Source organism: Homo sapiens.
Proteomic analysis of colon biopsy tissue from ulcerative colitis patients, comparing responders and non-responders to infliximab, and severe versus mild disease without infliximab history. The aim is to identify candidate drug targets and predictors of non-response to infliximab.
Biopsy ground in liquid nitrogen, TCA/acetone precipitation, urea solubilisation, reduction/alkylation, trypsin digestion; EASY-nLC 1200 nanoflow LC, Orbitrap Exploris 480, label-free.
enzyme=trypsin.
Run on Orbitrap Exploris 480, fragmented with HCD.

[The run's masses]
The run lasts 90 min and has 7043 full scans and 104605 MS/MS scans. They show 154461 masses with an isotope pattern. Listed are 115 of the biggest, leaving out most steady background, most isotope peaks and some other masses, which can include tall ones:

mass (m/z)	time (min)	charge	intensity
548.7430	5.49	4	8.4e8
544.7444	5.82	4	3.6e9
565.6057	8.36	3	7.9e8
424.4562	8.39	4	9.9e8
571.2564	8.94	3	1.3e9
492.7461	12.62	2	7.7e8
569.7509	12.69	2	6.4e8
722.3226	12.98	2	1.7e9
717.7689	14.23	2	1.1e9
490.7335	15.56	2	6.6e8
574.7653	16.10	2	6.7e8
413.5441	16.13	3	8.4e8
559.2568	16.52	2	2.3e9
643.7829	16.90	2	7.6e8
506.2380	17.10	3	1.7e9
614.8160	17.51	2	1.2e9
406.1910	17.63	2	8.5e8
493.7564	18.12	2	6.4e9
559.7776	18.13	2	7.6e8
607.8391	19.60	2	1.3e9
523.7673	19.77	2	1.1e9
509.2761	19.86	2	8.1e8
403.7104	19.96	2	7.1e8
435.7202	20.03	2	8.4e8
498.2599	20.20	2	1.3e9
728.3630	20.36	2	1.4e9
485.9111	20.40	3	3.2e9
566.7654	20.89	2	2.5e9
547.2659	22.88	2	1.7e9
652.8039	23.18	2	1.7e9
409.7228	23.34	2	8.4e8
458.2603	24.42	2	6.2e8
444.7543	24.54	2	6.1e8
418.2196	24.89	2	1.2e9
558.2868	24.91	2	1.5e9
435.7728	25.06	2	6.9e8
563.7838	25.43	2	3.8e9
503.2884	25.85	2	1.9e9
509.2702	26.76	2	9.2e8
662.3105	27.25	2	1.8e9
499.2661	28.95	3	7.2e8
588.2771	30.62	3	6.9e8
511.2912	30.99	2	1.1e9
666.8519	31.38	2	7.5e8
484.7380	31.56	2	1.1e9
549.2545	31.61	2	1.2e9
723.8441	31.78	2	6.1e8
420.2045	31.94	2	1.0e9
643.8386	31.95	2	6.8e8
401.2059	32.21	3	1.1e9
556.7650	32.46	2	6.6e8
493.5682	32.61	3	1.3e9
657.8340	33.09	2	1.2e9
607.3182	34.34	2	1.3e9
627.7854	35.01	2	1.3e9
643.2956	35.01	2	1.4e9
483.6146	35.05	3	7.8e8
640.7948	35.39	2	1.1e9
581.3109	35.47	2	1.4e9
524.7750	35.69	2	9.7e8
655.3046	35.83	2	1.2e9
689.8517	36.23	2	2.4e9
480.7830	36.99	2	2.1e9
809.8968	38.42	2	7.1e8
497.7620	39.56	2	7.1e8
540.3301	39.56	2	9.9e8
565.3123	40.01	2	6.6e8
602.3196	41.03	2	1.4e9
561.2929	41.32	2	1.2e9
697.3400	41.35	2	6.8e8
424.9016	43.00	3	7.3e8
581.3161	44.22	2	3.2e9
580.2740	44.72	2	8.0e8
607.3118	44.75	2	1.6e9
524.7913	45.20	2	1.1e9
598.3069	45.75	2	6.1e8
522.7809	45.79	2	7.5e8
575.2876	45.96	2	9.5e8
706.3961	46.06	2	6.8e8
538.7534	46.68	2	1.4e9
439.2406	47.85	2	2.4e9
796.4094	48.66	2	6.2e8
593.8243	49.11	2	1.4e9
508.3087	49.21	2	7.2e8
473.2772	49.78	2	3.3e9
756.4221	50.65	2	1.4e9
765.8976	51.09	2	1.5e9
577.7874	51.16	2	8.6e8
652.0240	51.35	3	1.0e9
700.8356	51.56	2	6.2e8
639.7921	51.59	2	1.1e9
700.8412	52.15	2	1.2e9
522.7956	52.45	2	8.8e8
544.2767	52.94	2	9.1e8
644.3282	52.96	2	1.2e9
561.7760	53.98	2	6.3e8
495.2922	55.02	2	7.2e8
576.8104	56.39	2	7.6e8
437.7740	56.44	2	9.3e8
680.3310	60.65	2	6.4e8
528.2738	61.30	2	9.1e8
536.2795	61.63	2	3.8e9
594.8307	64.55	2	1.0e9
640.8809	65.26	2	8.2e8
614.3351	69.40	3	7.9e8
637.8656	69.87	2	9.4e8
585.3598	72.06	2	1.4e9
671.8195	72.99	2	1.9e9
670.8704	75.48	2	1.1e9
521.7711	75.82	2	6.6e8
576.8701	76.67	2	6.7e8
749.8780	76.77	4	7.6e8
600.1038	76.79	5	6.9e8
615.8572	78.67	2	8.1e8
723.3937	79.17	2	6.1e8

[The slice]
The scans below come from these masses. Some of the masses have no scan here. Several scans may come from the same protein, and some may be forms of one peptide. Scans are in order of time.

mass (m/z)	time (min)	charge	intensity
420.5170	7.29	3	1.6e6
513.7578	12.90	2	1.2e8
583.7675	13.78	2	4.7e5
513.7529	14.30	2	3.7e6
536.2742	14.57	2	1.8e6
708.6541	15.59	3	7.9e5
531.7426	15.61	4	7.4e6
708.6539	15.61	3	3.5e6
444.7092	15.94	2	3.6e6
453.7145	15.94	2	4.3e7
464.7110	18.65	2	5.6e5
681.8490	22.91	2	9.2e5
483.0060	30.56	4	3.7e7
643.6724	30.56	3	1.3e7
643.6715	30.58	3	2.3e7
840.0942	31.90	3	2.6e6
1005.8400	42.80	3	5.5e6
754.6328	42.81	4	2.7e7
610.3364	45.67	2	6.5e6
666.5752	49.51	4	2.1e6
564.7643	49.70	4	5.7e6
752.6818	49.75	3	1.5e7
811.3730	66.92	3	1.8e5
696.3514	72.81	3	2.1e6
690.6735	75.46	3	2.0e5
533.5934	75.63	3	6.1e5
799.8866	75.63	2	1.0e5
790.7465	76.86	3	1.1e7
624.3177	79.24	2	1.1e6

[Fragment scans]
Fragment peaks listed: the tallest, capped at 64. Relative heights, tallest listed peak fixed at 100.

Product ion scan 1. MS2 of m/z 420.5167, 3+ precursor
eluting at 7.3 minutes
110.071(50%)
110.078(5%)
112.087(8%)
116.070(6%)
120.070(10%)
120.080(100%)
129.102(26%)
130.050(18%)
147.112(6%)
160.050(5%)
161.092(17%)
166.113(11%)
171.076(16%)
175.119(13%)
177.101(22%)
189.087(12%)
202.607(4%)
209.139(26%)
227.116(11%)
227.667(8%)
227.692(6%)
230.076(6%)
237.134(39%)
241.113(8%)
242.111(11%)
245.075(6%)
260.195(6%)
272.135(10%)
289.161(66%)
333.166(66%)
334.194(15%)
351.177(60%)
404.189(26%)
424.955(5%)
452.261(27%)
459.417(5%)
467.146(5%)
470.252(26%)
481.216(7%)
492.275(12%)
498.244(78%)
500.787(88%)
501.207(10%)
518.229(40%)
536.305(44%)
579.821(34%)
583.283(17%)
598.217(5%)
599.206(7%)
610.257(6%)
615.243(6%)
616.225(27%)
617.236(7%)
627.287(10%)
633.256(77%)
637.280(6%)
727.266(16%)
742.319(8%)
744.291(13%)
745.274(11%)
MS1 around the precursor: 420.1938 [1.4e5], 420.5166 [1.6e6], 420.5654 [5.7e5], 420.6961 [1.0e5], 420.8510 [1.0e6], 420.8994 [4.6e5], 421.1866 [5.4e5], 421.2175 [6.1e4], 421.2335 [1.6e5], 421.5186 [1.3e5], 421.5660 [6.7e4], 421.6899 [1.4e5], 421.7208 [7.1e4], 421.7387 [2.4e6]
Top hit: HVNFEDNDNR
Match probability: 0.99
From: Carbonic anhydrase 1 (CA1, P00915)
Fragment ions: y1 = 175.12, y2 = 289.16, y3 = 404.19, y4 = 518.23, y5 = 633.26, b2 = 237.13, b3 = 351.18, b4 = 498.24, b5 = 627.29, b6 = 742.32, y2-NH3 = 272.14, y4-NH3 = 501.21, y5-H2O = 615.24, y5-NH3 = 616.23, y6-H2O = 744.29, y6-NH3 = 745.27, b3-H2O = 333.17, b4-NH3 = 481.22, b4-NH3++ = 241.11, b5-NH3 = 610.26, a2 = 209.14, a4 = 470.25, internal DN = 230.08, internal ED = 245.08, H immonium = 110.07, R-NH3 immonium = 112.09, F immonium = 120.08

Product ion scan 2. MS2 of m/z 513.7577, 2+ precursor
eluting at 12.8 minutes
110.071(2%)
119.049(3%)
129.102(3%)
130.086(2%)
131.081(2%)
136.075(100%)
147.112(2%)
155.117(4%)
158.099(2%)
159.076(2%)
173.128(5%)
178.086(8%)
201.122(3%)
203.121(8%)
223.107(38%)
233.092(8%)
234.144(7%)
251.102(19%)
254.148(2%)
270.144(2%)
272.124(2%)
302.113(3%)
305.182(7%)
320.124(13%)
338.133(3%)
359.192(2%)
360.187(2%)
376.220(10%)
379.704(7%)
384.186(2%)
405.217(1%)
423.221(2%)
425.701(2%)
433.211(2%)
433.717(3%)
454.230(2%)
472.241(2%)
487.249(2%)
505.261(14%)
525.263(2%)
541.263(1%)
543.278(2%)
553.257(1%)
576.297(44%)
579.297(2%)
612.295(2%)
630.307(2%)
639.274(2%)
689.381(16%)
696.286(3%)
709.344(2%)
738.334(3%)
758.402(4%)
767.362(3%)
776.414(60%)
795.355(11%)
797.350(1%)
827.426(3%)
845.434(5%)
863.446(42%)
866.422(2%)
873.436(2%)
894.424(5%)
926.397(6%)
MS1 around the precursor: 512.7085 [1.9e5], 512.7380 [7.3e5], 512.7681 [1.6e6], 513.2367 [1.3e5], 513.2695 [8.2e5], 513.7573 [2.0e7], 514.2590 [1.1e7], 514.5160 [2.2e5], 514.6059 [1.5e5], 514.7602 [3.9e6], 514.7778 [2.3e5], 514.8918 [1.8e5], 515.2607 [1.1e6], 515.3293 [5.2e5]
Top hit: YSSLAEAASK
Match probability: 0.99
From: Carbonic anhydrase 1 (CA1, P00915)
Fragment ions: y1 = 147.11, y2 = 234.14, y3 = 305.18, y4 = 376.22, y5 = 505.26, y6 = 576.30, y7 = 689.38, y8 = 776.41, y9 = 863.45, b2 = 251.10, b3 = 338.13, y1-H2O = 129.10, y1-NH3 = 130.09, y4-NH3 = 359.19, y5-H2O = 487.25, y8-H2O = 758.40, y8-H2O++ = 379.70, y9-H2O = 845.43, y9-H2O++ = 423.22, b2-H2O = 233.09, b3-H2O = 320.12, b4-H2O = 433.21, a2 = 223.11, internal AS-CO = 131.08, internal AS = 159.08, internal SL-CO = 173.13, internal SL = 201.12, internal AEA = 272.12, Y immonium = 136.08

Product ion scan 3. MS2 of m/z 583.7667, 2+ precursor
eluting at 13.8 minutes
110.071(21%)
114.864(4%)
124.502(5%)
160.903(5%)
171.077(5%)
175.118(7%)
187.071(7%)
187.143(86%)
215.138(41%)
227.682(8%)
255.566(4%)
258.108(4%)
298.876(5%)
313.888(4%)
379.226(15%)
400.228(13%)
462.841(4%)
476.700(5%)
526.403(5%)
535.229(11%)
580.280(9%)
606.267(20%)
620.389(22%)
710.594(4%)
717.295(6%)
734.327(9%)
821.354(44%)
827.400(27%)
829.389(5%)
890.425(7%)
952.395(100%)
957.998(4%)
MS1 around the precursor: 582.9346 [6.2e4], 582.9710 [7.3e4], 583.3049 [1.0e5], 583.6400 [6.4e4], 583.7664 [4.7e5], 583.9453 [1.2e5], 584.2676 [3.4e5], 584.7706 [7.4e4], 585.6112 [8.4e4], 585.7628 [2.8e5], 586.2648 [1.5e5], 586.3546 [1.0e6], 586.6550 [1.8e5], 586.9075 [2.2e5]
Top hit: TIMSQAC(cam)AER
Match probability: 0.99
From: Protein DDI1 homolog 2 (DDI2, Q5TDH0) (or a close relative)
Fragment ions: y1 = 175.12, y4 = 535.23, y5 = 606.27, y6 = 734.33, y7 = 821.35, y8 = 952.40, y8++ = 476.70, b2 = 215.14, y6-NH3 = 717.30, a2 = 187.14

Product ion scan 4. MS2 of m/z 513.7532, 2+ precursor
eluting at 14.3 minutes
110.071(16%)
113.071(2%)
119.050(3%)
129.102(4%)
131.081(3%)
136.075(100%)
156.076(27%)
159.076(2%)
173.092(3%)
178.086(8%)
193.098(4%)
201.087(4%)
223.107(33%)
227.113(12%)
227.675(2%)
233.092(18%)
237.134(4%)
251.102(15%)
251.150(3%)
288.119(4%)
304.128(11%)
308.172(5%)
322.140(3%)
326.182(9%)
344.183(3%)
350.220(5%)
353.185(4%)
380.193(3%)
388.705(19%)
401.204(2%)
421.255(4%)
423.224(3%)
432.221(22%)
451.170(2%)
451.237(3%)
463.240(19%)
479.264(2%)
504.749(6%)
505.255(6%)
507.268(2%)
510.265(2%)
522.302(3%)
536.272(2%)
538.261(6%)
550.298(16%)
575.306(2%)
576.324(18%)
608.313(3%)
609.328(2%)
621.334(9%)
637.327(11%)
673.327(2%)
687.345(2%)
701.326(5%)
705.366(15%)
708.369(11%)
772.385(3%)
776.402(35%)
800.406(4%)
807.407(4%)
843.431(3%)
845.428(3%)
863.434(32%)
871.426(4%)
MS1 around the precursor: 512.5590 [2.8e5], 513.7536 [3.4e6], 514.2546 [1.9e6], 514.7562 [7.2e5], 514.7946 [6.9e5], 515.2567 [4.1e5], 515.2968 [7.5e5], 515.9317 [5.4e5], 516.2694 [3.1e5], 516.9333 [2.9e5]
Top hit: YSAELHVAH
Match probability: 0.99
From: Carbonic anhydrase 1 (CA1, P00915)
Fragment ions: y1 = 156.08, y2 = 227.11, y3 = 326.18, y4 = 463.24, y5 = 576.32, y6 = 705.37, y6++ = 353.19, y7 = 776.40, y7++ = 388.71, y8 = 863.43, y8++ = 432.22, b2 = 251.10, b3 = 322.14, b6 = 701.33, b8 = 871.43, y3-H2O = 308.17, y6-H2O++ = 344.18, y8-H2O = 845.43, b2-H2O = 233.09, b3-H2O = 304.13, a2 = 223.11, a6 = 673.33, a8 = 843.43, prec-H2O++ = 504.75, internal SA-CO = 131.08, internal SA = 159.08, internal AE-CO = 173.09, internal AE = 201.09, internal HV = 237.13, internal LH = 251.15, internal SAE = 288.12, internal LHV = 350.22, internal ELH = 380.19, internal SAEL = 401.20, internal LHVA = 421.26, H immonium = 110.07, Y immonium = 136.08

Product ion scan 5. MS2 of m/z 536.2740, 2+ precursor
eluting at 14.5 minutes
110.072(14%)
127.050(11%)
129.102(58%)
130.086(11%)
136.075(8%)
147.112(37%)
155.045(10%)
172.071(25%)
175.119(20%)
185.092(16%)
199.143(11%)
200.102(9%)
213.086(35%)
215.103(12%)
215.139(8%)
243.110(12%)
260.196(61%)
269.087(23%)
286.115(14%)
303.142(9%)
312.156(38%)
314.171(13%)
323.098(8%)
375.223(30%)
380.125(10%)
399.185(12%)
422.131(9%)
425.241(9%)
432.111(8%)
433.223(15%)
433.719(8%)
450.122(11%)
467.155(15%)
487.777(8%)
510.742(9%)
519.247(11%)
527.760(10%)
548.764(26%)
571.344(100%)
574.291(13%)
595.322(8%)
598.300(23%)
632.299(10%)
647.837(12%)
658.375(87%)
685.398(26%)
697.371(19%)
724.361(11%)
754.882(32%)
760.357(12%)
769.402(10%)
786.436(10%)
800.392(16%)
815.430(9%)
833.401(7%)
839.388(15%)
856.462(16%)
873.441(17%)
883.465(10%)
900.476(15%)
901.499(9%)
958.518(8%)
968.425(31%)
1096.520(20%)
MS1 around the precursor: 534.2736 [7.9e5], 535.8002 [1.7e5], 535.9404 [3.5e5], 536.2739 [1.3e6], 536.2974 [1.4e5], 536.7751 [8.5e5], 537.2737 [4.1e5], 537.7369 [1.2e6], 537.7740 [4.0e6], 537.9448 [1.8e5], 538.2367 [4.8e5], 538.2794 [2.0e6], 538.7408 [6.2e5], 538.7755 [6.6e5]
Top hit: GNNQSPVDIK
Match probability: 0.99
From: Carbonic anhydrase 1 (CA1, P00915)
Fragment ions: y1 = 147.11, y2 = 260.20, y3 = 375.22, y5 = 571.34, y6 = 658.38, y7 = 786.44, y8 = 900.48, b2 = 172.07, b3 = 286.12, y1-H2O = 129.10, y1-NH3 = 130.09, y7-NH3 = 769.40, b2-NH3 = 155.05, b3-NH3 = 269.09, prec-NH3++ = 527.76, internal PVD = 312.16, internal SPVD = 399.19, internal PVDI = 425.24

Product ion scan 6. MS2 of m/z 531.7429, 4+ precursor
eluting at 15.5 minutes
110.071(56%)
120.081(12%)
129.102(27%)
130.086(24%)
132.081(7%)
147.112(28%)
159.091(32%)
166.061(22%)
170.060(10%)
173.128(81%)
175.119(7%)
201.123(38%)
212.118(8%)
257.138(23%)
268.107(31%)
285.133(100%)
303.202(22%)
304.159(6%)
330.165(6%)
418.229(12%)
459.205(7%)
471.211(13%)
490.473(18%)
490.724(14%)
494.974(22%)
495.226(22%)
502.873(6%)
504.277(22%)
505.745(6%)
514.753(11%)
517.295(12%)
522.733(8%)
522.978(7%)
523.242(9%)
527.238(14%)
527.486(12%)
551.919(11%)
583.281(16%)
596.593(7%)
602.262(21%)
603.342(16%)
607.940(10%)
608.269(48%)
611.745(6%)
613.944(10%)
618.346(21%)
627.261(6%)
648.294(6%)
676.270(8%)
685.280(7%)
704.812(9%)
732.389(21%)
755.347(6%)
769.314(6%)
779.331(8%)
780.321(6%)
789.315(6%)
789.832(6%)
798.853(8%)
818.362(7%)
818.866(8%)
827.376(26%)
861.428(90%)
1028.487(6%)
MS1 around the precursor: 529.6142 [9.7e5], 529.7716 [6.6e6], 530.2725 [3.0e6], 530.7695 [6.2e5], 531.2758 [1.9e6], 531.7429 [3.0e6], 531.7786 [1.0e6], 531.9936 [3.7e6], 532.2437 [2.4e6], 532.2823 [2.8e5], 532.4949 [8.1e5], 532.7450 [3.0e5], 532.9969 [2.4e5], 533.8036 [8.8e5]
Top hit: FHWGSTNEHGSEHTVDGVK
Match probability: 0.99
From: Carbonic anhydrase 1 (CA1, P00915)
Fragment ions: y1 = 147.11, y3 = 303.20, y4 = 418.23, y5 = 517.30, y6 = 618.35, y10 = 1028.49, y10++ = 514.75, y11++ = 583.28, y14++ = 755.35, y15++ = 798.85, y16++ = 827.38, y16+++ = 551.92, y17+++ = 613.94, y18++++ = 494.97, b2 = 285.13, b3 = 471.21, b12++ = 685.28, b13+++ = 502.87, y1-H2O = 129.10, y1-NH3 = 130.09, y10-H2O++ = 505.75, y16-H2O++ = 818.36, y16-NH3++ = 818.87, b11-H2O++ = 611.75, b12-H2O++ = 676.27, a2 = 257.14, prec-H2O++++ = 527.24, prec-NH3++++ = 527.49, internal TV-CO = 173.13, internal TV = 201.12, H immonium = 110.07, F immonium = 120.08, W immonium = 159.09, y18++++ M+1 = 495.23

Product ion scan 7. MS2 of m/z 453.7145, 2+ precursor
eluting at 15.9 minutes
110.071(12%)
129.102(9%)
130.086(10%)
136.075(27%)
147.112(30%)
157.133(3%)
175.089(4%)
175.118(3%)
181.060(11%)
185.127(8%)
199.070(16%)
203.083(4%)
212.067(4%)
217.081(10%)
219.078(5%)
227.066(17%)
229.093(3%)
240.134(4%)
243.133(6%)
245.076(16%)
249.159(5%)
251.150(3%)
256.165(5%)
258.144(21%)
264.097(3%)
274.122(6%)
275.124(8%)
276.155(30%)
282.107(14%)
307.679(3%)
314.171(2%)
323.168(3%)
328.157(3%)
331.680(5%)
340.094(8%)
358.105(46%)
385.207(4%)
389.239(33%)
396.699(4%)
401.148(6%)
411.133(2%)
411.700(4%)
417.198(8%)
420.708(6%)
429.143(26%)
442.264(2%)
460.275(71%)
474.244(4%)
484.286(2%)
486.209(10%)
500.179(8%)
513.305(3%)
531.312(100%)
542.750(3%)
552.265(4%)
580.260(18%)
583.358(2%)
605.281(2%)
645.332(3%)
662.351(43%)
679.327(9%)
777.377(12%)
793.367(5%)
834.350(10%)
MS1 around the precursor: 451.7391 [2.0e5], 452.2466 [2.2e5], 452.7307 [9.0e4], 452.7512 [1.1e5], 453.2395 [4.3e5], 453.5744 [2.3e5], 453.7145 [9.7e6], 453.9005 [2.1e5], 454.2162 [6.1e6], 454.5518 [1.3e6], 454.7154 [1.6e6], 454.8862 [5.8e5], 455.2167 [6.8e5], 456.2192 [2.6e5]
Top hit: EDMAALEK
Match probability: 0.99
From: Tubulin alpha-1A chain (TUBA1A, Q71U36) (or a close relative)
Fragment ions: y1 = 147.11, y2 = 276.16, y3 = 389.24, y4 = 460.28, y5 = 531.31, y6 = 662.35, y6++ = 331.68, y7 = 777.38, b2 = 245.08, y1-H2O = 129.10, y1-NH3 = 130.09, y2-H2O = 258.14, y4-H2O = 442.26, y5-H2O = 513.31, y6-NH3 = 645.33, y6-NH3++ = 323.17, b2-H2O = 227.07, b3-H2O = 358.11, b4-H2O = 429.14, b5-H2O = 500.18, a2 = 217.08, internal AL-CO = 157.13, internal MA-CO = 175.09, internal AL = 185.13, internal MA = 203.08, internal LE = 243.13, internal AAL = 256.17, internal MAA = 274.12, internal ALE = 314.17, internal AALE = 385.21

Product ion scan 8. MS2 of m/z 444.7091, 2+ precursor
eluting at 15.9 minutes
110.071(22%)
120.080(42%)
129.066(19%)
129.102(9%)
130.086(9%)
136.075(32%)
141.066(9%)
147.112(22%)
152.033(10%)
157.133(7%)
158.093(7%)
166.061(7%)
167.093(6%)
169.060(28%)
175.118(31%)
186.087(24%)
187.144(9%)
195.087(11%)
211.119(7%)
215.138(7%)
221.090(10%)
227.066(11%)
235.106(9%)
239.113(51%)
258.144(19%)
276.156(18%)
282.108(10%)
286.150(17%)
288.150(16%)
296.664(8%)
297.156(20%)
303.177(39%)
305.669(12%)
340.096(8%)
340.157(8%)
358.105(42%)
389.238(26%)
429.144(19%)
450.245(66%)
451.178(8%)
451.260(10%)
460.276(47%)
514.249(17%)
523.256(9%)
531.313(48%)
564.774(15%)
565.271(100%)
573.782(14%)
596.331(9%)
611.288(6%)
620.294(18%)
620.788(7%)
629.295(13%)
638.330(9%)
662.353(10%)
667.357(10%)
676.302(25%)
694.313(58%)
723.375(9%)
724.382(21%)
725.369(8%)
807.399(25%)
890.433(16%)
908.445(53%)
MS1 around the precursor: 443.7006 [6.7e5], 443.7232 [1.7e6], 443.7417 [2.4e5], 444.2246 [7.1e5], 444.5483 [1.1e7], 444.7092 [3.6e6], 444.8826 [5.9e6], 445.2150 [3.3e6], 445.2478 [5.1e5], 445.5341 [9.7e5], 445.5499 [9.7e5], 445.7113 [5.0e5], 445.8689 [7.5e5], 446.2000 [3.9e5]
Compared with scan 7, the neutral mass is about 18.01 Da lighter. Recurring here: scan 7's y1, y2, y3, y4, y5 and y6. Shifted by that mass: that scan's b2 to 227.07.
Top hit: ED(-h2o)MAALEK
Match probability: 0.55
Other candidates: E(-h2o)DMAALEK 0.35
Too few site-determining ions to place the modification firmly.
From: Tubulin alpha-1A chain (TUBA1A, Q71U36) (or a close relative)
Fragment ions, assuming the first: y1 = 147.11, y2 = 276.16, y3 = 389.24, y4 = 460.28, y5 = 531.31, y6 = 662.35, b2 = 227.07, b3 = 358.11, b4 = 429.14, y1-H2O = 129.10, y1-NH3 = 130.09, y2-H2O = 258.14, b3-H2O = 340.10

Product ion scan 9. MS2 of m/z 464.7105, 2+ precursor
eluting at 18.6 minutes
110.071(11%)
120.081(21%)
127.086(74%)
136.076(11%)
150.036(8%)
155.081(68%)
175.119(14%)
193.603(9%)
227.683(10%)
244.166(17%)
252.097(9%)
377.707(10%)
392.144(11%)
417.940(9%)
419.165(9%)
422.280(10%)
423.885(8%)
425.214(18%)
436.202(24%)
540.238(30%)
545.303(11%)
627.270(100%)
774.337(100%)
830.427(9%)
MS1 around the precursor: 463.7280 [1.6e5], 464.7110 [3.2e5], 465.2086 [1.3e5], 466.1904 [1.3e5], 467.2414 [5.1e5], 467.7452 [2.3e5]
Top hit: GPFSDSYR
Match probability: 0.99
From: Carbonic anhydrase 1 (CA1, P00915)
Fragment ions: y1 = 175.12, y3 = 425.21, y4 = 540.24, y5 = 627.27, y6 = 774.34, y7++ = 436.20, b2 = 155.08, a2 = 127.09, F immonium = 120.08, Y immonium = 136.08

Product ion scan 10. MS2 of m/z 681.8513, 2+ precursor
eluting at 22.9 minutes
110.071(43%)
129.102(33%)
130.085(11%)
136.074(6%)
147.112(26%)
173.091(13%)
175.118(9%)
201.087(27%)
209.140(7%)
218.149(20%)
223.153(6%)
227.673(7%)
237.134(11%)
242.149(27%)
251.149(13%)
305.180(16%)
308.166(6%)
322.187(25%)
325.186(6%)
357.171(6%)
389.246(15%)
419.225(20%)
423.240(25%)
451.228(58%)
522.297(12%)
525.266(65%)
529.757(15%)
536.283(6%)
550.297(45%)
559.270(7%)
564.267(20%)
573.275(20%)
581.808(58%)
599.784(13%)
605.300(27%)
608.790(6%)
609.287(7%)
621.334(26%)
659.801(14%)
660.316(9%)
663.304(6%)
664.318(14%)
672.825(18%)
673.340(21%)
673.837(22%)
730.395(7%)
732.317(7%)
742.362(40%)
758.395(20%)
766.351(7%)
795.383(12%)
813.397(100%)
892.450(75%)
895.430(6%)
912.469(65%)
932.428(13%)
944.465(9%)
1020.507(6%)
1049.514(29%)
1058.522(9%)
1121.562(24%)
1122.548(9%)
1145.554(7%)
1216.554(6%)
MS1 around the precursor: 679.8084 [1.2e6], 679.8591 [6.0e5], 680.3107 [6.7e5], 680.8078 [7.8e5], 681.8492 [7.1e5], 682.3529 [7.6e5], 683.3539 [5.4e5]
Top hit: AELHVAHWNSAK
Match probability: 0.99
From: Carbonic anhydrase 1 (CA1, P00915)
Fragment ions: y1 = 147.11, y2 = 218.15, y3 = 305.18, y4 = 419.23, y5 = 605.30, y6 = 742.36, y7 = 813.40, y8 = 912.47, y9 = 1049.51, y9++ = 525.27, y10++ = 581.81, b2 = 201.09, b4 = 451.23, b5 = 550.30, b6 = 621.33, b7 = 758.40, b8 = 944.47, b9 = 1058.52, b9++ = 529.76, b10 = 1145.55, b10++ = 573.28, b11++ = 608.79, y1-H2O = 129.10, y1-NH3 = 130.09, y7-H2O = 795.38, y8-NH3 = 895.43, b10-H2O++ = 564.27, b11-H2O++ = 599.78, a2 = 173.09, a7 = 730.40, prec-NH3++ = 673.34, internal HV-CO = 209.14, internal LH-CO = 223.15, internal HV = 237.13, internal LH = 251.15, H immonium = 110.07, b11++ M+1 = 609.29, prec-NH3++ M+1 = 673.84

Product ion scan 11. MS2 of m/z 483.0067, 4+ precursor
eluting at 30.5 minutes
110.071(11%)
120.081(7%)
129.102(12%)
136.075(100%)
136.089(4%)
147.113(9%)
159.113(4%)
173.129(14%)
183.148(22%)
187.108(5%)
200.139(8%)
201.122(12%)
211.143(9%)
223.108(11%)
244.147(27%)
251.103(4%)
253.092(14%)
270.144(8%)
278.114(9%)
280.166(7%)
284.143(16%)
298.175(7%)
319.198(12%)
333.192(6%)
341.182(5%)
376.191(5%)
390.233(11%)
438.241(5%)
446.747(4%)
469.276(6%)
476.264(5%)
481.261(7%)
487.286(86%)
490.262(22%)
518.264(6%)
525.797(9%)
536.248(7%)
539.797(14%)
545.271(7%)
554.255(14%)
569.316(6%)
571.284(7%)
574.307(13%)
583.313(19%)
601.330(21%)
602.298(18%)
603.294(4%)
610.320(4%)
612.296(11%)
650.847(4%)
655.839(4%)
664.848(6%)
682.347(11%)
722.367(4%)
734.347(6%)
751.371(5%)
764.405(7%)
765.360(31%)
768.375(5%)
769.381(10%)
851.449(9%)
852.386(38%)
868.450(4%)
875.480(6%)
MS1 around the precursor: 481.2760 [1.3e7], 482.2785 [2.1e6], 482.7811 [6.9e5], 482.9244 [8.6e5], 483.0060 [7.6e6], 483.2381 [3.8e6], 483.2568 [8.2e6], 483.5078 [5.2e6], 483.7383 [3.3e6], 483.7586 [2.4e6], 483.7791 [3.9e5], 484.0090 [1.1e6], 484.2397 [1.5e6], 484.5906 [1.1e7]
Top hit: HDTSLKPISVSYNPATAK
Match probability: 0.99
From: Carbonic anhydrase 1 (CA1, P00915)
Fragment ions: y1 = 147.11, y3 = 319.20, y4 = 390.23, y5 = 487.29, y5++ = 244.15, y6 = 601.33, b2 = 253.09, b5 = 554.26, b6 = 682.35, b8++ = 446.75, b9++ = 490.26, b10++ = 539.80, b11++ = 583.31, b12++ = 664.85, y1-H2O = 129.10, y2-H2O = 200.14, y2-NH3 = 201.12, y4-NH3++ = 187.11, y5-H2O = 469.28, b5-H2O = 536.25, b9-H2O++ = 481.26, b11-H2O++ = 574.31, b12-H2O++ = 655.84, internal PI-CO = 183.15, internal PI = 211.14, internal SY-CO = 223.11, internal SY = 251.10, internal PAT = 270.14, internal YN = 278.11, internal PIS-H2O = 280.17, internal PIS = 298.18, internal PATA = 341.18, H immonium = 110.07, Y immonium = 136.08

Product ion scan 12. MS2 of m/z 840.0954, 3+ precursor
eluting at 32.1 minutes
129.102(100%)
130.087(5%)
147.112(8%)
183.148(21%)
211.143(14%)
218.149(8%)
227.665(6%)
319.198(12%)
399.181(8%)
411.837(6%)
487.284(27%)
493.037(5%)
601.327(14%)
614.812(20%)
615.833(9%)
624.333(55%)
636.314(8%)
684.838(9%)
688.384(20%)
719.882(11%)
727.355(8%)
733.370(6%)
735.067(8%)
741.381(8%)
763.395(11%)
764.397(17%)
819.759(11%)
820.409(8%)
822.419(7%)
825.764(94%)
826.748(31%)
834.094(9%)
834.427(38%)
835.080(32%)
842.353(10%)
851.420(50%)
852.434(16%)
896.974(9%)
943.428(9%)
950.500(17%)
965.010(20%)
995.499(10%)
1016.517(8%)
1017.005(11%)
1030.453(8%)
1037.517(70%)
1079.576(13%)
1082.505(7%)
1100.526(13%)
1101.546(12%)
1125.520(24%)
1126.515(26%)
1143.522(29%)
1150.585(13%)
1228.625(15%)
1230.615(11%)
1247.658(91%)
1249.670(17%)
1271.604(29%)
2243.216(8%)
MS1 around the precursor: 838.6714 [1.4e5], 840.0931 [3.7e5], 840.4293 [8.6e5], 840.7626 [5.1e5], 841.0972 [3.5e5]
Top hit: (carb)-TSETKHDTSLKPISVSYNPATAK
Match probability: 0.45
Other candidates: TSETK(carb)HDTSLKPISVSYNPATAK 0.35
Too few site-determining ions to place the modification firmly.
From: Carbonic anhydrase 1 (CA1, P00915), if the peptide is right
Fragment ions, assuming the first: y1 = 147.11, y2 = 218.15, y3 = 319.20, y5 = 487.28, y6 = 601.33, y7 = 764.40, y8 = 851.42, y9 = 950.50, y10 = 1037.52, y12 = 1247.66, y12++ = 624.33, y13++ = 688.38, y18++ = 965.01, y20++ = 1079.58, b7 = 842.35, b8 = 943.43, b9 = 1030.45, b10 = 1143.52, b11 = 1271.60, b11++ = 636.31, b12++ = 684.84, b13++ = 741.38, b15++ = 834.43, b18++ = 1016.52, y1-H2O = 129.10, y1-NH3 = 130.09, y12-NH3 = 1230.62, y12-NH3++ = 615.83, b10-H2O = 1125.52, b10-NH3 = 1126.52, prec-H2O+++ = 834.09, internal PI-CO = 183.15, internal PI = 211.14

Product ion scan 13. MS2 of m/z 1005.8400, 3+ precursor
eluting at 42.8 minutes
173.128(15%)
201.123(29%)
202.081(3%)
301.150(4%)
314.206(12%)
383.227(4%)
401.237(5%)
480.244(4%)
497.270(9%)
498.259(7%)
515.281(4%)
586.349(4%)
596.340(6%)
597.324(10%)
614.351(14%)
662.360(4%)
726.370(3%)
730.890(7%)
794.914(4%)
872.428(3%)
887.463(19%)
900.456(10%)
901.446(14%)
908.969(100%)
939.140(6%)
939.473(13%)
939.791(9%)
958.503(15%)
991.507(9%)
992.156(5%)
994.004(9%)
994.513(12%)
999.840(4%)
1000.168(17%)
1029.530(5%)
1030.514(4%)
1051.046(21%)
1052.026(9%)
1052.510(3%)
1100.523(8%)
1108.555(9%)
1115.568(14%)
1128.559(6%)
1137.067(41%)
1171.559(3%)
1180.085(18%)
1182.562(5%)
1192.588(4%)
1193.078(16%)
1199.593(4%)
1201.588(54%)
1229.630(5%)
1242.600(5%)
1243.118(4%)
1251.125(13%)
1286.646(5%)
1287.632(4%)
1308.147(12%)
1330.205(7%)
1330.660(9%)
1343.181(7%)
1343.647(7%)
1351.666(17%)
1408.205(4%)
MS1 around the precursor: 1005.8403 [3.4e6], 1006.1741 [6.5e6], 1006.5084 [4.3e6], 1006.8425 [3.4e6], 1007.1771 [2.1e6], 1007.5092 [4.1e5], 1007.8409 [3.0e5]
Top hit: SLLSNVEGDNAVPMQHNNRPTQPLK(carb)GR
Match probability: 0.85
From: Carbonic anhydrase 1 (CA1, P00915)
Fragment ions: y11++ = 662.36, y12++ = 730.89, y13++ = 794.91, y15++ = 908.97, y16++ = 958.50, y18++ = 1051.05, y19++ = 1108.56, y20++ = 1137.07, y21++ = 1201.59, y22++ = 1251.13, y23++ = 1308.15, y24++ = 1351.67, y24+++ = 901.45, y25++ = 1408.21, y25+++ = 939.14, b2 = 201.12, b3 = 314.21, b4 = 401.24, b5 = 515.28, b6 = 614.35, b11 = 1100.52, b12 = 1199.59, y15-NH3++ = 900.46, y20-NH3++ = 1128.56, y21-H2O++ = 1192.59, y22-NH3++ = 1242.60, b4-H2O = 383.23, b5-H2O = 497.27, b5-NH3 = 498.26, b6-H2O = 596.34, b6-NH3 = 597.32, b7-NH3 = 726.37, b12-NH3 = 1182.56, b22-H2O++ = 1193.08, a2 = 173.13, prec-H2O+++ = 999.84, prec-NH3+++ = 1000.17, internal SN = 202.08, internal SNV = 301.15, y25+++ M+1 = 939.47

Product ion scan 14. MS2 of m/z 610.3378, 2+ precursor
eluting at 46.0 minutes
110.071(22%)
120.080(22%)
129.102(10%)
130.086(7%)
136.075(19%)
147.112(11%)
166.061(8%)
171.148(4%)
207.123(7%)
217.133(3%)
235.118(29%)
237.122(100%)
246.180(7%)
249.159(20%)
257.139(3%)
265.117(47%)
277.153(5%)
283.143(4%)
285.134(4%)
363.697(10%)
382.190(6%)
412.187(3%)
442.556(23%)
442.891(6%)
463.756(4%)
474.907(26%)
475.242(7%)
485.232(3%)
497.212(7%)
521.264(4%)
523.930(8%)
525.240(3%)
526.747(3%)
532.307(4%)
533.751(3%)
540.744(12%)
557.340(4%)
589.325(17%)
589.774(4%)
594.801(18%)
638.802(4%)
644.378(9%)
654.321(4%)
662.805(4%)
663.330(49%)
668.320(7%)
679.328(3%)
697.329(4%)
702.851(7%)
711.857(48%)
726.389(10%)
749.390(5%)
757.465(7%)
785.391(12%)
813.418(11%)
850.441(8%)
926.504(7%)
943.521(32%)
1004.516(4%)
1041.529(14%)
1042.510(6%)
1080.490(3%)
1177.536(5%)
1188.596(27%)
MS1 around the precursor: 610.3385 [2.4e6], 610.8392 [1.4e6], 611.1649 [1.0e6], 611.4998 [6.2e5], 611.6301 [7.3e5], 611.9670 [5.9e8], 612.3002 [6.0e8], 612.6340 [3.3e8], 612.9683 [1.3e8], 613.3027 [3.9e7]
Top hit: YIGEISPTALR
Match probability: 0.30
From: Solute carrier family 2, facilitated glucose transporter member 14 (SLC2A14, Q8TDB8) (or a close relative), if the peptide is right
Fragment ions: y5 = 557.34, y6 = 644.38, y7 = 757.47, y9 = 943.52, b2 = 277.15, b6 = 663.33, y9-NH3 = 926.50, y9-NH3++ = 463.76, a2 = 249.16, Y immonium = 136.08

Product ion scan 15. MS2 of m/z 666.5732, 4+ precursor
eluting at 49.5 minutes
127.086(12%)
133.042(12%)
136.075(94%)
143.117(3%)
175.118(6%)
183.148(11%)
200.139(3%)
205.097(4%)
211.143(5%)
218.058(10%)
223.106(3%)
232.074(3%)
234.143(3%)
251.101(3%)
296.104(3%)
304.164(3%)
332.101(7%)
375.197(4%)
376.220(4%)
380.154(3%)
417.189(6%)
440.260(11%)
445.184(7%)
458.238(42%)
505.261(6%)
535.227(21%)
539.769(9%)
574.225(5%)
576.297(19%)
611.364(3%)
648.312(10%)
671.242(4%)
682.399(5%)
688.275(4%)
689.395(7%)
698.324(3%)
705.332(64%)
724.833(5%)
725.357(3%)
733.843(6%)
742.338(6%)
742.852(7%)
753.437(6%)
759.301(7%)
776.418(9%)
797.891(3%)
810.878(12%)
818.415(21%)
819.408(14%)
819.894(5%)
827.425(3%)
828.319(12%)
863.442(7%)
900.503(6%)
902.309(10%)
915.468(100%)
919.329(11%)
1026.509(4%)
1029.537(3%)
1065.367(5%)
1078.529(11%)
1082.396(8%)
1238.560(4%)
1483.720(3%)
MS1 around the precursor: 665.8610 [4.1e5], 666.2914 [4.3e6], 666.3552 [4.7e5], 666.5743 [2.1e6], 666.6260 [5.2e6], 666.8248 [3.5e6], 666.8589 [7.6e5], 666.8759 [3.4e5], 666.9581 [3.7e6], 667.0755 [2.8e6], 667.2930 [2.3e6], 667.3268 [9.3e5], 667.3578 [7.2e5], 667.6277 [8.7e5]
Top hit: YSAELHVAHWNSAK(carb)YSSLAEAASK
Match probability: 0.40
From: Carbonic anhydrase 1 (CA1, P00915), if the peptide is right
Fragment ions: y2 = 234.14, y4 = 376.22, y5 = 505.26, y6 = 576.30, y7 = 689.40, y8 = 776.42, y9 = 863.44, y10 = 1026.51, b2 = 251.10, b12++ = 698.32, b13++ = 733.84, b14++ = 819.41, y15-NH3++ = 819.89, b13-H2O++ = 724.83, b14-NH3++ = 810.88, a2 = 223.11, Y immonium = 136.08

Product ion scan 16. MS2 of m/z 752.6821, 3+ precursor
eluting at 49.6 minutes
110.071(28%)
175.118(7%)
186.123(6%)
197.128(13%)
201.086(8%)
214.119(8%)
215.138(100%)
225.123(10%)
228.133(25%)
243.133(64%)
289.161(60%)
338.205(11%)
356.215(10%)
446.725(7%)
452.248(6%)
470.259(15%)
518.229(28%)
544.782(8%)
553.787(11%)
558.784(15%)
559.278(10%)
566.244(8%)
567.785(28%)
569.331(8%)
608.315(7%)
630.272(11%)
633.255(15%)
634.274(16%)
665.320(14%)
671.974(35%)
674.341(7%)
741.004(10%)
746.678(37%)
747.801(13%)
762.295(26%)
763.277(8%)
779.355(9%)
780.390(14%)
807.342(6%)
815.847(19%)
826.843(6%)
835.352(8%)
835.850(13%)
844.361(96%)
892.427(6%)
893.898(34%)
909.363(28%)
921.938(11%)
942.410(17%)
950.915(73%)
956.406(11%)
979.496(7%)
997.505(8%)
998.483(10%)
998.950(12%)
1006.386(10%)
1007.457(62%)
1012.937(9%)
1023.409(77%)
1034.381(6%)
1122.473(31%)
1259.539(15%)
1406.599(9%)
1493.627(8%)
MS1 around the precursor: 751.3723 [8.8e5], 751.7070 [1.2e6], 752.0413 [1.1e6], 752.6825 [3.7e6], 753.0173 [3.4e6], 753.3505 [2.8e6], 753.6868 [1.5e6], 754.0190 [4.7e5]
Relative to scan 1, this peptide measures about 996.50 Da heavier. The peaks in common include that scan's y1, y2, y4 and y5.
Top hit: EIINVGHSFHVNFEDNDNR
Match probability: 0.99
From: Carbonic anhydrase 1 (CA1, P00915)
Fragment ions: y1 = 175.12, y2 = 289.16, y4 = 518.23, y5 = 633.26, y6 = 762.30, y7 = 909.36, y8 = 1023.41, y9 = 1122.47, y10 = 1259.54, y10++ = 630.27, y11 = 1406.60, y12 = 1493.63, y13++ = 815.85, y14++ = 844.36, y15++ = 893.90, y16++ = 950.92, y17++ = 1007.46, y17+++ = 671.97, b2 = 243.13, b3 = 356.22, b4 = 470.26, b5 = 569.33, b9 = 997.51, b10++ = 567.79, b12++ = 674.34, y8-NH3 = 1006.39, y13-NH3++ = 807.34, y14-H2O++ = 835.35, y14-NH3++ = 835.85, y16-NH3++ = 942.41, y17-NH3++ = 998.95, b2-H2O = 225.12, b3-H2O = 338.21, b4-H2O = 452.25, b9-H2O = 979.50, b10-H2O++ = 558.78, b10-NH3++ = 559.28, b11-H2O++ = 608.32, a2 = 215.14, prec-H2O+++ = 746.68, internal NV-CO = 186.12, internal NV = 214.12, internal IN = 228.13, H immonium = 110.07

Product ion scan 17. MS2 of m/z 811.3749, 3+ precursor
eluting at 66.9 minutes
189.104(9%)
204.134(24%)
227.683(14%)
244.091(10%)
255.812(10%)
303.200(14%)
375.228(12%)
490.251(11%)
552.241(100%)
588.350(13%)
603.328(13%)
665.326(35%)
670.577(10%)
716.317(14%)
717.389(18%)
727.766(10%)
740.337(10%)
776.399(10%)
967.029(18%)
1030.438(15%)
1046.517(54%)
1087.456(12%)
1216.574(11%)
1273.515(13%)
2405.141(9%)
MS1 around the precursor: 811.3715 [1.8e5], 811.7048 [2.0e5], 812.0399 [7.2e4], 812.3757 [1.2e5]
Top hit: GPFGHGYGEGAGEGIDDVEWVVGK
Match probability: 0.90
From: EH domain-containing protein 1 (EHD1, Q9H4M9)
Fragment ions: y2 = 204.13, y3 = 303.20, y5 = 588.35, y6 = 717.39, y9 = 1046.52, b7 = 716.32, b11 = 1030.44, b12 = 1087.46, b14 = 1273.52, internal GEG = 244.09

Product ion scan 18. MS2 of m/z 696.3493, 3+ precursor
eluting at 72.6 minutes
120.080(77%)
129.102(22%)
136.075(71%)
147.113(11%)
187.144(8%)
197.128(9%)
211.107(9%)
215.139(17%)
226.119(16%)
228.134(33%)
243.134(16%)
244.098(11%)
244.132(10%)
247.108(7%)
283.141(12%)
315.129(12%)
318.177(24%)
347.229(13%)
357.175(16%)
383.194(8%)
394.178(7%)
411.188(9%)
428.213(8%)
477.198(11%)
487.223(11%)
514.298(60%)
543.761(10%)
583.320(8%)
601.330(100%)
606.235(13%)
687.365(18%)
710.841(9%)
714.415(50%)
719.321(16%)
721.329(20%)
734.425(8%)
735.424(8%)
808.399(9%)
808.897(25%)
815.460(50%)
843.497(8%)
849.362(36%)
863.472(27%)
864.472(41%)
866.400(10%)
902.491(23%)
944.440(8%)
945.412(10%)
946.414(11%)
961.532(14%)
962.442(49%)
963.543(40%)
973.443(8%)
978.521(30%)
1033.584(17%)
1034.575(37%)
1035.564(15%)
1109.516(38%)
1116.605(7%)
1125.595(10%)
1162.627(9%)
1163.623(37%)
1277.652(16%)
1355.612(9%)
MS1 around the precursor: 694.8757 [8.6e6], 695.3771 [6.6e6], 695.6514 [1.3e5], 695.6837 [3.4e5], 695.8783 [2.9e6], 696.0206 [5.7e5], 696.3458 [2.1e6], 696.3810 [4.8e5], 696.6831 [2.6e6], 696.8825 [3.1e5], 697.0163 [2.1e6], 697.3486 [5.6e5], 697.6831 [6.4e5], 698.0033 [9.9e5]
Top hit: DKPTYDEIFYTLSPVNGK
Match probability: 0.99
From: EH domain-containing protein 1 (EHD1, Q9H4M9)
Fragment ions: y1 = 147.11, y3 = 318.18, y5 = 514.30, y6 = 601.33, y7 = 714.42, y8 = 815.46, y9 = 978.52, y10 = 1125.60, b2 = 244.13, b7 = 849.36, b8 = 962.44, b9 = 1109.52, y1-H2O = 129.10, y6-H2O = 583.32, b2-H2O = 226.12, b8-H2O = 944.44, b8-NH3 = 945.41, b11-H2O = 1355.61, internal TL-CO = 187.14, internal PV = 197.13, internal TL = 215.14, internal EI = 243.13, internal PTYD = 477.20, internal PTYDEI = 719.32, F immonium = 120.08, Y immonium = 136.08, b8-NH3 M+1 = 946.41
Likely interfering peptide: INEAVEC(cam)LLSLK, 2+, precursor 694.87. Ions: b2 = 228.13, y3 = 347.23, b3 = 357.18, b4 = 428.21, y8 = 961.53

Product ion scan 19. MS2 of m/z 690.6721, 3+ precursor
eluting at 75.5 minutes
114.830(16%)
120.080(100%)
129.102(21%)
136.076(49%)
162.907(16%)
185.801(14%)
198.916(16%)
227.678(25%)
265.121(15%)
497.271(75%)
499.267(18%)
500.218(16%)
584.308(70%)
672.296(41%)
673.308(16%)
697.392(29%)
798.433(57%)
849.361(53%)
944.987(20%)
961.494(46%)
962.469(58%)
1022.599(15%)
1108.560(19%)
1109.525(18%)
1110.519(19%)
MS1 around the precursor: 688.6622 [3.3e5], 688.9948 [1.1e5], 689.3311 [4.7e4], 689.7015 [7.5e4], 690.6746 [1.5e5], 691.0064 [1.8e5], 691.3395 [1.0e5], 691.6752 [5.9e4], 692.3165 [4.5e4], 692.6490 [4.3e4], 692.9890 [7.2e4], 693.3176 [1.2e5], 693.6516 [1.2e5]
Top hit: DKPTYDEIFYTLSPVN(-nh3)GK
Match probability: 0.35
From: EH domain-containing protein 1 (EHD1, Q9H4M9), if the peptide is right
Fragment ions: y5 = 497.27, y6 = 584.31, y7 = 697.39, y8 = 798.43, y9 = 961.49, y10 = 1108.56, b7 = 849.36, b9 = 1109.53, b17++ = 962.47, y1-H2O = 129.10, F immonium = 120.08, Y immonium = 136.08, b9 M+1 = 1110.52

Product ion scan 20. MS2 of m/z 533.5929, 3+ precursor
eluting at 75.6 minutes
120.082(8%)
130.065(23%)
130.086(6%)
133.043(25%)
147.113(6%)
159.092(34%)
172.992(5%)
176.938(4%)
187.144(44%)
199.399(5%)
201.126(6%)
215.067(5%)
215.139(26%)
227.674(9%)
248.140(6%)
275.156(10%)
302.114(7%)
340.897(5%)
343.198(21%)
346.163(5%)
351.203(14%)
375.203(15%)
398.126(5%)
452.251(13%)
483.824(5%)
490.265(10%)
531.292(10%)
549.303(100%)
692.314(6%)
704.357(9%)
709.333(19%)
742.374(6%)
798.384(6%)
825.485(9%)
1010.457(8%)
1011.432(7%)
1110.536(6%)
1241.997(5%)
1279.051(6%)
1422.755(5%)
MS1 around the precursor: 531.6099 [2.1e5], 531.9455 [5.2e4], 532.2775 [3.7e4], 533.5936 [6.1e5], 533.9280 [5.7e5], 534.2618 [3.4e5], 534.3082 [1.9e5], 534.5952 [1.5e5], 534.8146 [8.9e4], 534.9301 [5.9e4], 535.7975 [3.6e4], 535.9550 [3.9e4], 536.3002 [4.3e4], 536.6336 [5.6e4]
Top hit: TIQFVDWC(cam)PTGFK
Match probability: 0.99
From: Tubulin alpha-1A chain (TUBA1A, Q71U36) (or a close relative)
Fragment ions: y1 = 147.11, y3 = 351.20, y4 = 452.25, y5 = 549.30, y5++ = 275.16, y6 = 709.33, b2 = 215.14, b3 = 343.20, b4 = 490.27, b6 = 704.36, y1-NH3 = 130.09, y5-H2O = 531.29, y6-NH3 = 692.31, y6-H2O++ = 346.16, a2 = 187.14, internal DW = 302.11, internal QFV = 375.20, F immonium = 120.08, C(cam) immonium = 133.04, W immonium = 159.09

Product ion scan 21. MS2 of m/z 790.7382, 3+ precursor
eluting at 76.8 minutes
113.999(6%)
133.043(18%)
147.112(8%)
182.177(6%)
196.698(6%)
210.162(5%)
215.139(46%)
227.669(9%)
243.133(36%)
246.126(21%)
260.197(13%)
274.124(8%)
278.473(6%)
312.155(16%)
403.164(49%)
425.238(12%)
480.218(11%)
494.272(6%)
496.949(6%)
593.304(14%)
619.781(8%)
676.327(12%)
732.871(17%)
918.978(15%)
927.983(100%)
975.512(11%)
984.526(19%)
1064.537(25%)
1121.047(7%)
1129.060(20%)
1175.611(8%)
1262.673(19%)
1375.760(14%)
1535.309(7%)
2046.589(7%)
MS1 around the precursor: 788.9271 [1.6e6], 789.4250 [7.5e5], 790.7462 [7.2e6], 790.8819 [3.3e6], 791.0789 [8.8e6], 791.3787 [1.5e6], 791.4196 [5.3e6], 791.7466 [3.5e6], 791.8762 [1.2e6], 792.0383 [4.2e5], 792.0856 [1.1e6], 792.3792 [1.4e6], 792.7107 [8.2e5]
Top hit: IEC(cam)LPTSGHLSSLDQDLLMLK
Match probability: 0.99
From: Oxysterol-binding protein-related protein 11 (OSBPL11, Q9BXB4)
Fragment ions: y1 = 147.11, y2 = 260.20, y8 = 975.51, y11 = 1262.67, y17++ = 927.98, y18++ = 984.53, y19++ = 1064.54, y20++ = 1129.06, b2 = 243.13, b3 = 403.16, y17-H2O++ = 918.98, a2 = 215.14, internal PTSGH = 480.22, internal PTSGHL = 593.30, C(cam) immonium = 133.04

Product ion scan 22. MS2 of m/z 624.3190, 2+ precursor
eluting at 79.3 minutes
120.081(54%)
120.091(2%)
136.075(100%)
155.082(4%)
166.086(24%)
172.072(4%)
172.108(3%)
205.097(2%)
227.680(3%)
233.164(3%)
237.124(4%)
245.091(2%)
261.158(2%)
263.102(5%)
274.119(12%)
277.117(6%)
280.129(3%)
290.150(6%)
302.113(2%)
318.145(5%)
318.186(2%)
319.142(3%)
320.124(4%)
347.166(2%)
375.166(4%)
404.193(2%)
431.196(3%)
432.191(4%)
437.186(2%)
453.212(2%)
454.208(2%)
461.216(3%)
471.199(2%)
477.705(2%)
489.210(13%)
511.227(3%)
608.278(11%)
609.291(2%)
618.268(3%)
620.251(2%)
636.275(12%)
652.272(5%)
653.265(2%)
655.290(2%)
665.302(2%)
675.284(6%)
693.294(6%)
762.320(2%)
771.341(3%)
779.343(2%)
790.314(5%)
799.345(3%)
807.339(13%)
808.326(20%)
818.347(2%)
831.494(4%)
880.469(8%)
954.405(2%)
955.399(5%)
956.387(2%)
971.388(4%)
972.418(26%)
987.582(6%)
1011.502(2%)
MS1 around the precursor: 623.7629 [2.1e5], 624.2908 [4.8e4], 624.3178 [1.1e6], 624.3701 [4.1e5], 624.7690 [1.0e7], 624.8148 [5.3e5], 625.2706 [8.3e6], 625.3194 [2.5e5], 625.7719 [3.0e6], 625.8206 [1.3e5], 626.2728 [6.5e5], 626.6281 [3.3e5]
Top hit: none found

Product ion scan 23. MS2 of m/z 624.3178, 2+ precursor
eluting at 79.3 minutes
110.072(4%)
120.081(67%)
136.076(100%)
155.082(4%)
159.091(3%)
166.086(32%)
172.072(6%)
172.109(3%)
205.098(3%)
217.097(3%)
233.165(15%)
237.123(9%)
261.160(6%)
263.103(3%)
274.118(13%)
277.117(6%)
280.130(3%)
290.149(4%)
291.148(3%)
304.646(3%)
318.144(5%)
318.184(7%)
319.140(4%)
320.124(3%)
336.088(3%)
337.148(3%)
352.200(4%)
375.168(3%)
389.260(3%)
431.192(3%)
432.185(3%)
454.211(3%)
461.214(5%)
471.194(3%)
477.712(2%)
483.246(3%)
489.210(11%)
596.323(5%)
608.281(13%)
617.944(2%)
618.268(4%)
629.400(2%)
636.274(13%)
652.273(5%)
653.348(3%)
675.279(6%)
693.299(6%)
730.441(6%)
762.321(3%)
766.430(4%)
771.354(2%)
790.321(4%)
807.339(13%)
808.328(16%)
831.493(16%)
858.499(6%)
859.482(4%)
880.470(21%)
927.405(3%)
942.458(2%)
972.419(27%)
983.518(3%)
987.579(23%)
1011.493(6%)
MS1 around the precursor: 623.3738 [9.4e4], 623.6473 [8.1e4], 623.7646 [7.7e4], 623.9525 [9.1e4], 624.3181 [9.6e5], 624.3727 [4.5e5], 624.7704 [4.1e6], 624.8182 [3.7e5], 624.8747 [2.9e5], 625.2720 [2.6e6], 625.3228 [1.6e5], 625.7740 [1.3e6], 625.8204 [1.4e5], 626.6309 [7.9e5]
Top hit: TLHMIGLGGMAF
Match probability: 0.99
From: Solute carrier family 2, facilitated glucose transporter member 14 (SLC2A14, Q8TDB8) (or a close relative)
Fragment ions: y1 = 166.09, y2 = 237.12, b3 = 352.20, b4 = 483.25, b5 = 596.32, b6 = 653.35, b7 = 766.43, b9 = 880.47, b10 = 1011.49, a10 = 983.52, H immonium = 110.07, F immonium = 120.08

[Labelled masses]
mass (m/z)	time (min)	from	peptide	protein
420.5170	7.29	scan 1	HVNFEDNDNR	CA1
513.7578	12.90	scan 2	YSSLAEAASK	CA1
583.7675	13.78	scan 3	TIMSQAC(cam)AER	DDI2 (or a close relative)
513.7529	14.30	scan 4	YSAELHVAH	CA1
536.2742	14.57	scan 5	GNNQSPVDIK	CA1
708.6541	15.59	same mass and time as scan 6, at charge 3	FHWGSTNEHGSEHTVDGVK	CA1
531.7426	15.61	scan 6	FHWGSTNEHGSEHTVDGVK	CA1
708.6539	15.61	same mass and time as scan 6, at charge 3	FHWGSTNEHGSEHTVDGVK	CA1
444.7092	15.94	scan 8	ED(-h2o)MAALEK (site uncertain)	TUBA1A (or a close relative)
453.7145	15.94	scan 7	EDMAALEK	TUBA1A (or a close relative)
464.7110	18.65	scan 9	GPFSDSYR	CA1
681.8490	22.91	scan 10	AELHVAHWNSAK	CA1
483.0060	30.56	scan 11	HDTSLKPISVSYNPATAK	CA1
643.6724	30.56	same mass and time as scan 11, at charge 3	HDTSLKPISVSYNPATAK	CA1
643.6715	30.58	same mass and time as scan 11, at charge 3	HDTSLKPISVSYNPATAK	CA1
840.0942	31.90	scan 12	(carb)-TSETKHDTSLKPISVSYNPATAK (only a guess)	CA1, if the peptide is right
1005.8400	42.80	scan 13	SLLSNVEGDNAVPMQHNNRPTQPLK(carb)GR	CA1
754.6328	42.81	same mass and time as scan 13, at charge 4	SLLSNVEGDNAVPMQHNNRPTQPLK(carb)GR	CA1
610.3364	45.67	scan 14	YIGEISPTALR (only a guess)	SLC2A14 (or a close relative), if the peptide is right
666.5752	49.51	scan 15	YSAELHVAHWNSAK(carb)YSSLAEAASK (only a guess)	CA1, if the peptide is right
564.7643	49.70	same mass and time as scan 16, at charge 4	EIINVGHSFHVNFEDNDNR	CA1
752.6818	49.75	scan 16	EIINVGHSFHVNFEDNDNR	CA1
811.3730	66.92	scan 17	GPFGHGYGEGAGEGIDDVEWVVGK	EHD1
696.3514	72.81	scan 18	DKPTYDEIFYTLSPVNGK	EHD1
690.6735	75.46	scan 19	DKPTYDEIFYTLSPVN(-nh3)GK (only a guess)	EHD1, if the peptide is right
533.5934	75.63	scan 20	TIQFVDWC(cam)PTGFK	TUBA1A (or a close relative)
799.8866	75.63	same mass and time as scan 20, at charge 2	TIQFVDWC(cam)PTGFK	TUBA1A (or a close relative)
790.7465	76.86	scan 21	IEC(cam)LPTSGHLSSLDQDLLMLK	OSBPL11
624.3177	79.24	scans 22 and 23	TLHMIGLGGMAF	SLC2A14 (or a close relative)

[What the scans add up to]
- Scans 1, 2, 4, 5, 6, 9, 10, 11, 13 and 16: 10 peptides of Carbonic anhydrase 1 (CA1, P00915). These scans cover residues 26-35, 41-77, 83-90, 96-138 and 229-255 of its 261 residues. Scans 12 and 15 may belong here too.
- Scans 7, 8 and 20: 2 peptides of Tubulin alpha-1A chain (TUBA1A, Q71U36). These scans cover residues 340-352 and 423-430 of its 451 residues. Each could also come from a close relative.
- Scans 17 and 18: 2 peptides of EH domain-containing protein 1 (EHD1, Q9H4M9). These scans cover residues 420-461 of its 534 residues. Scan 19 may belong here too.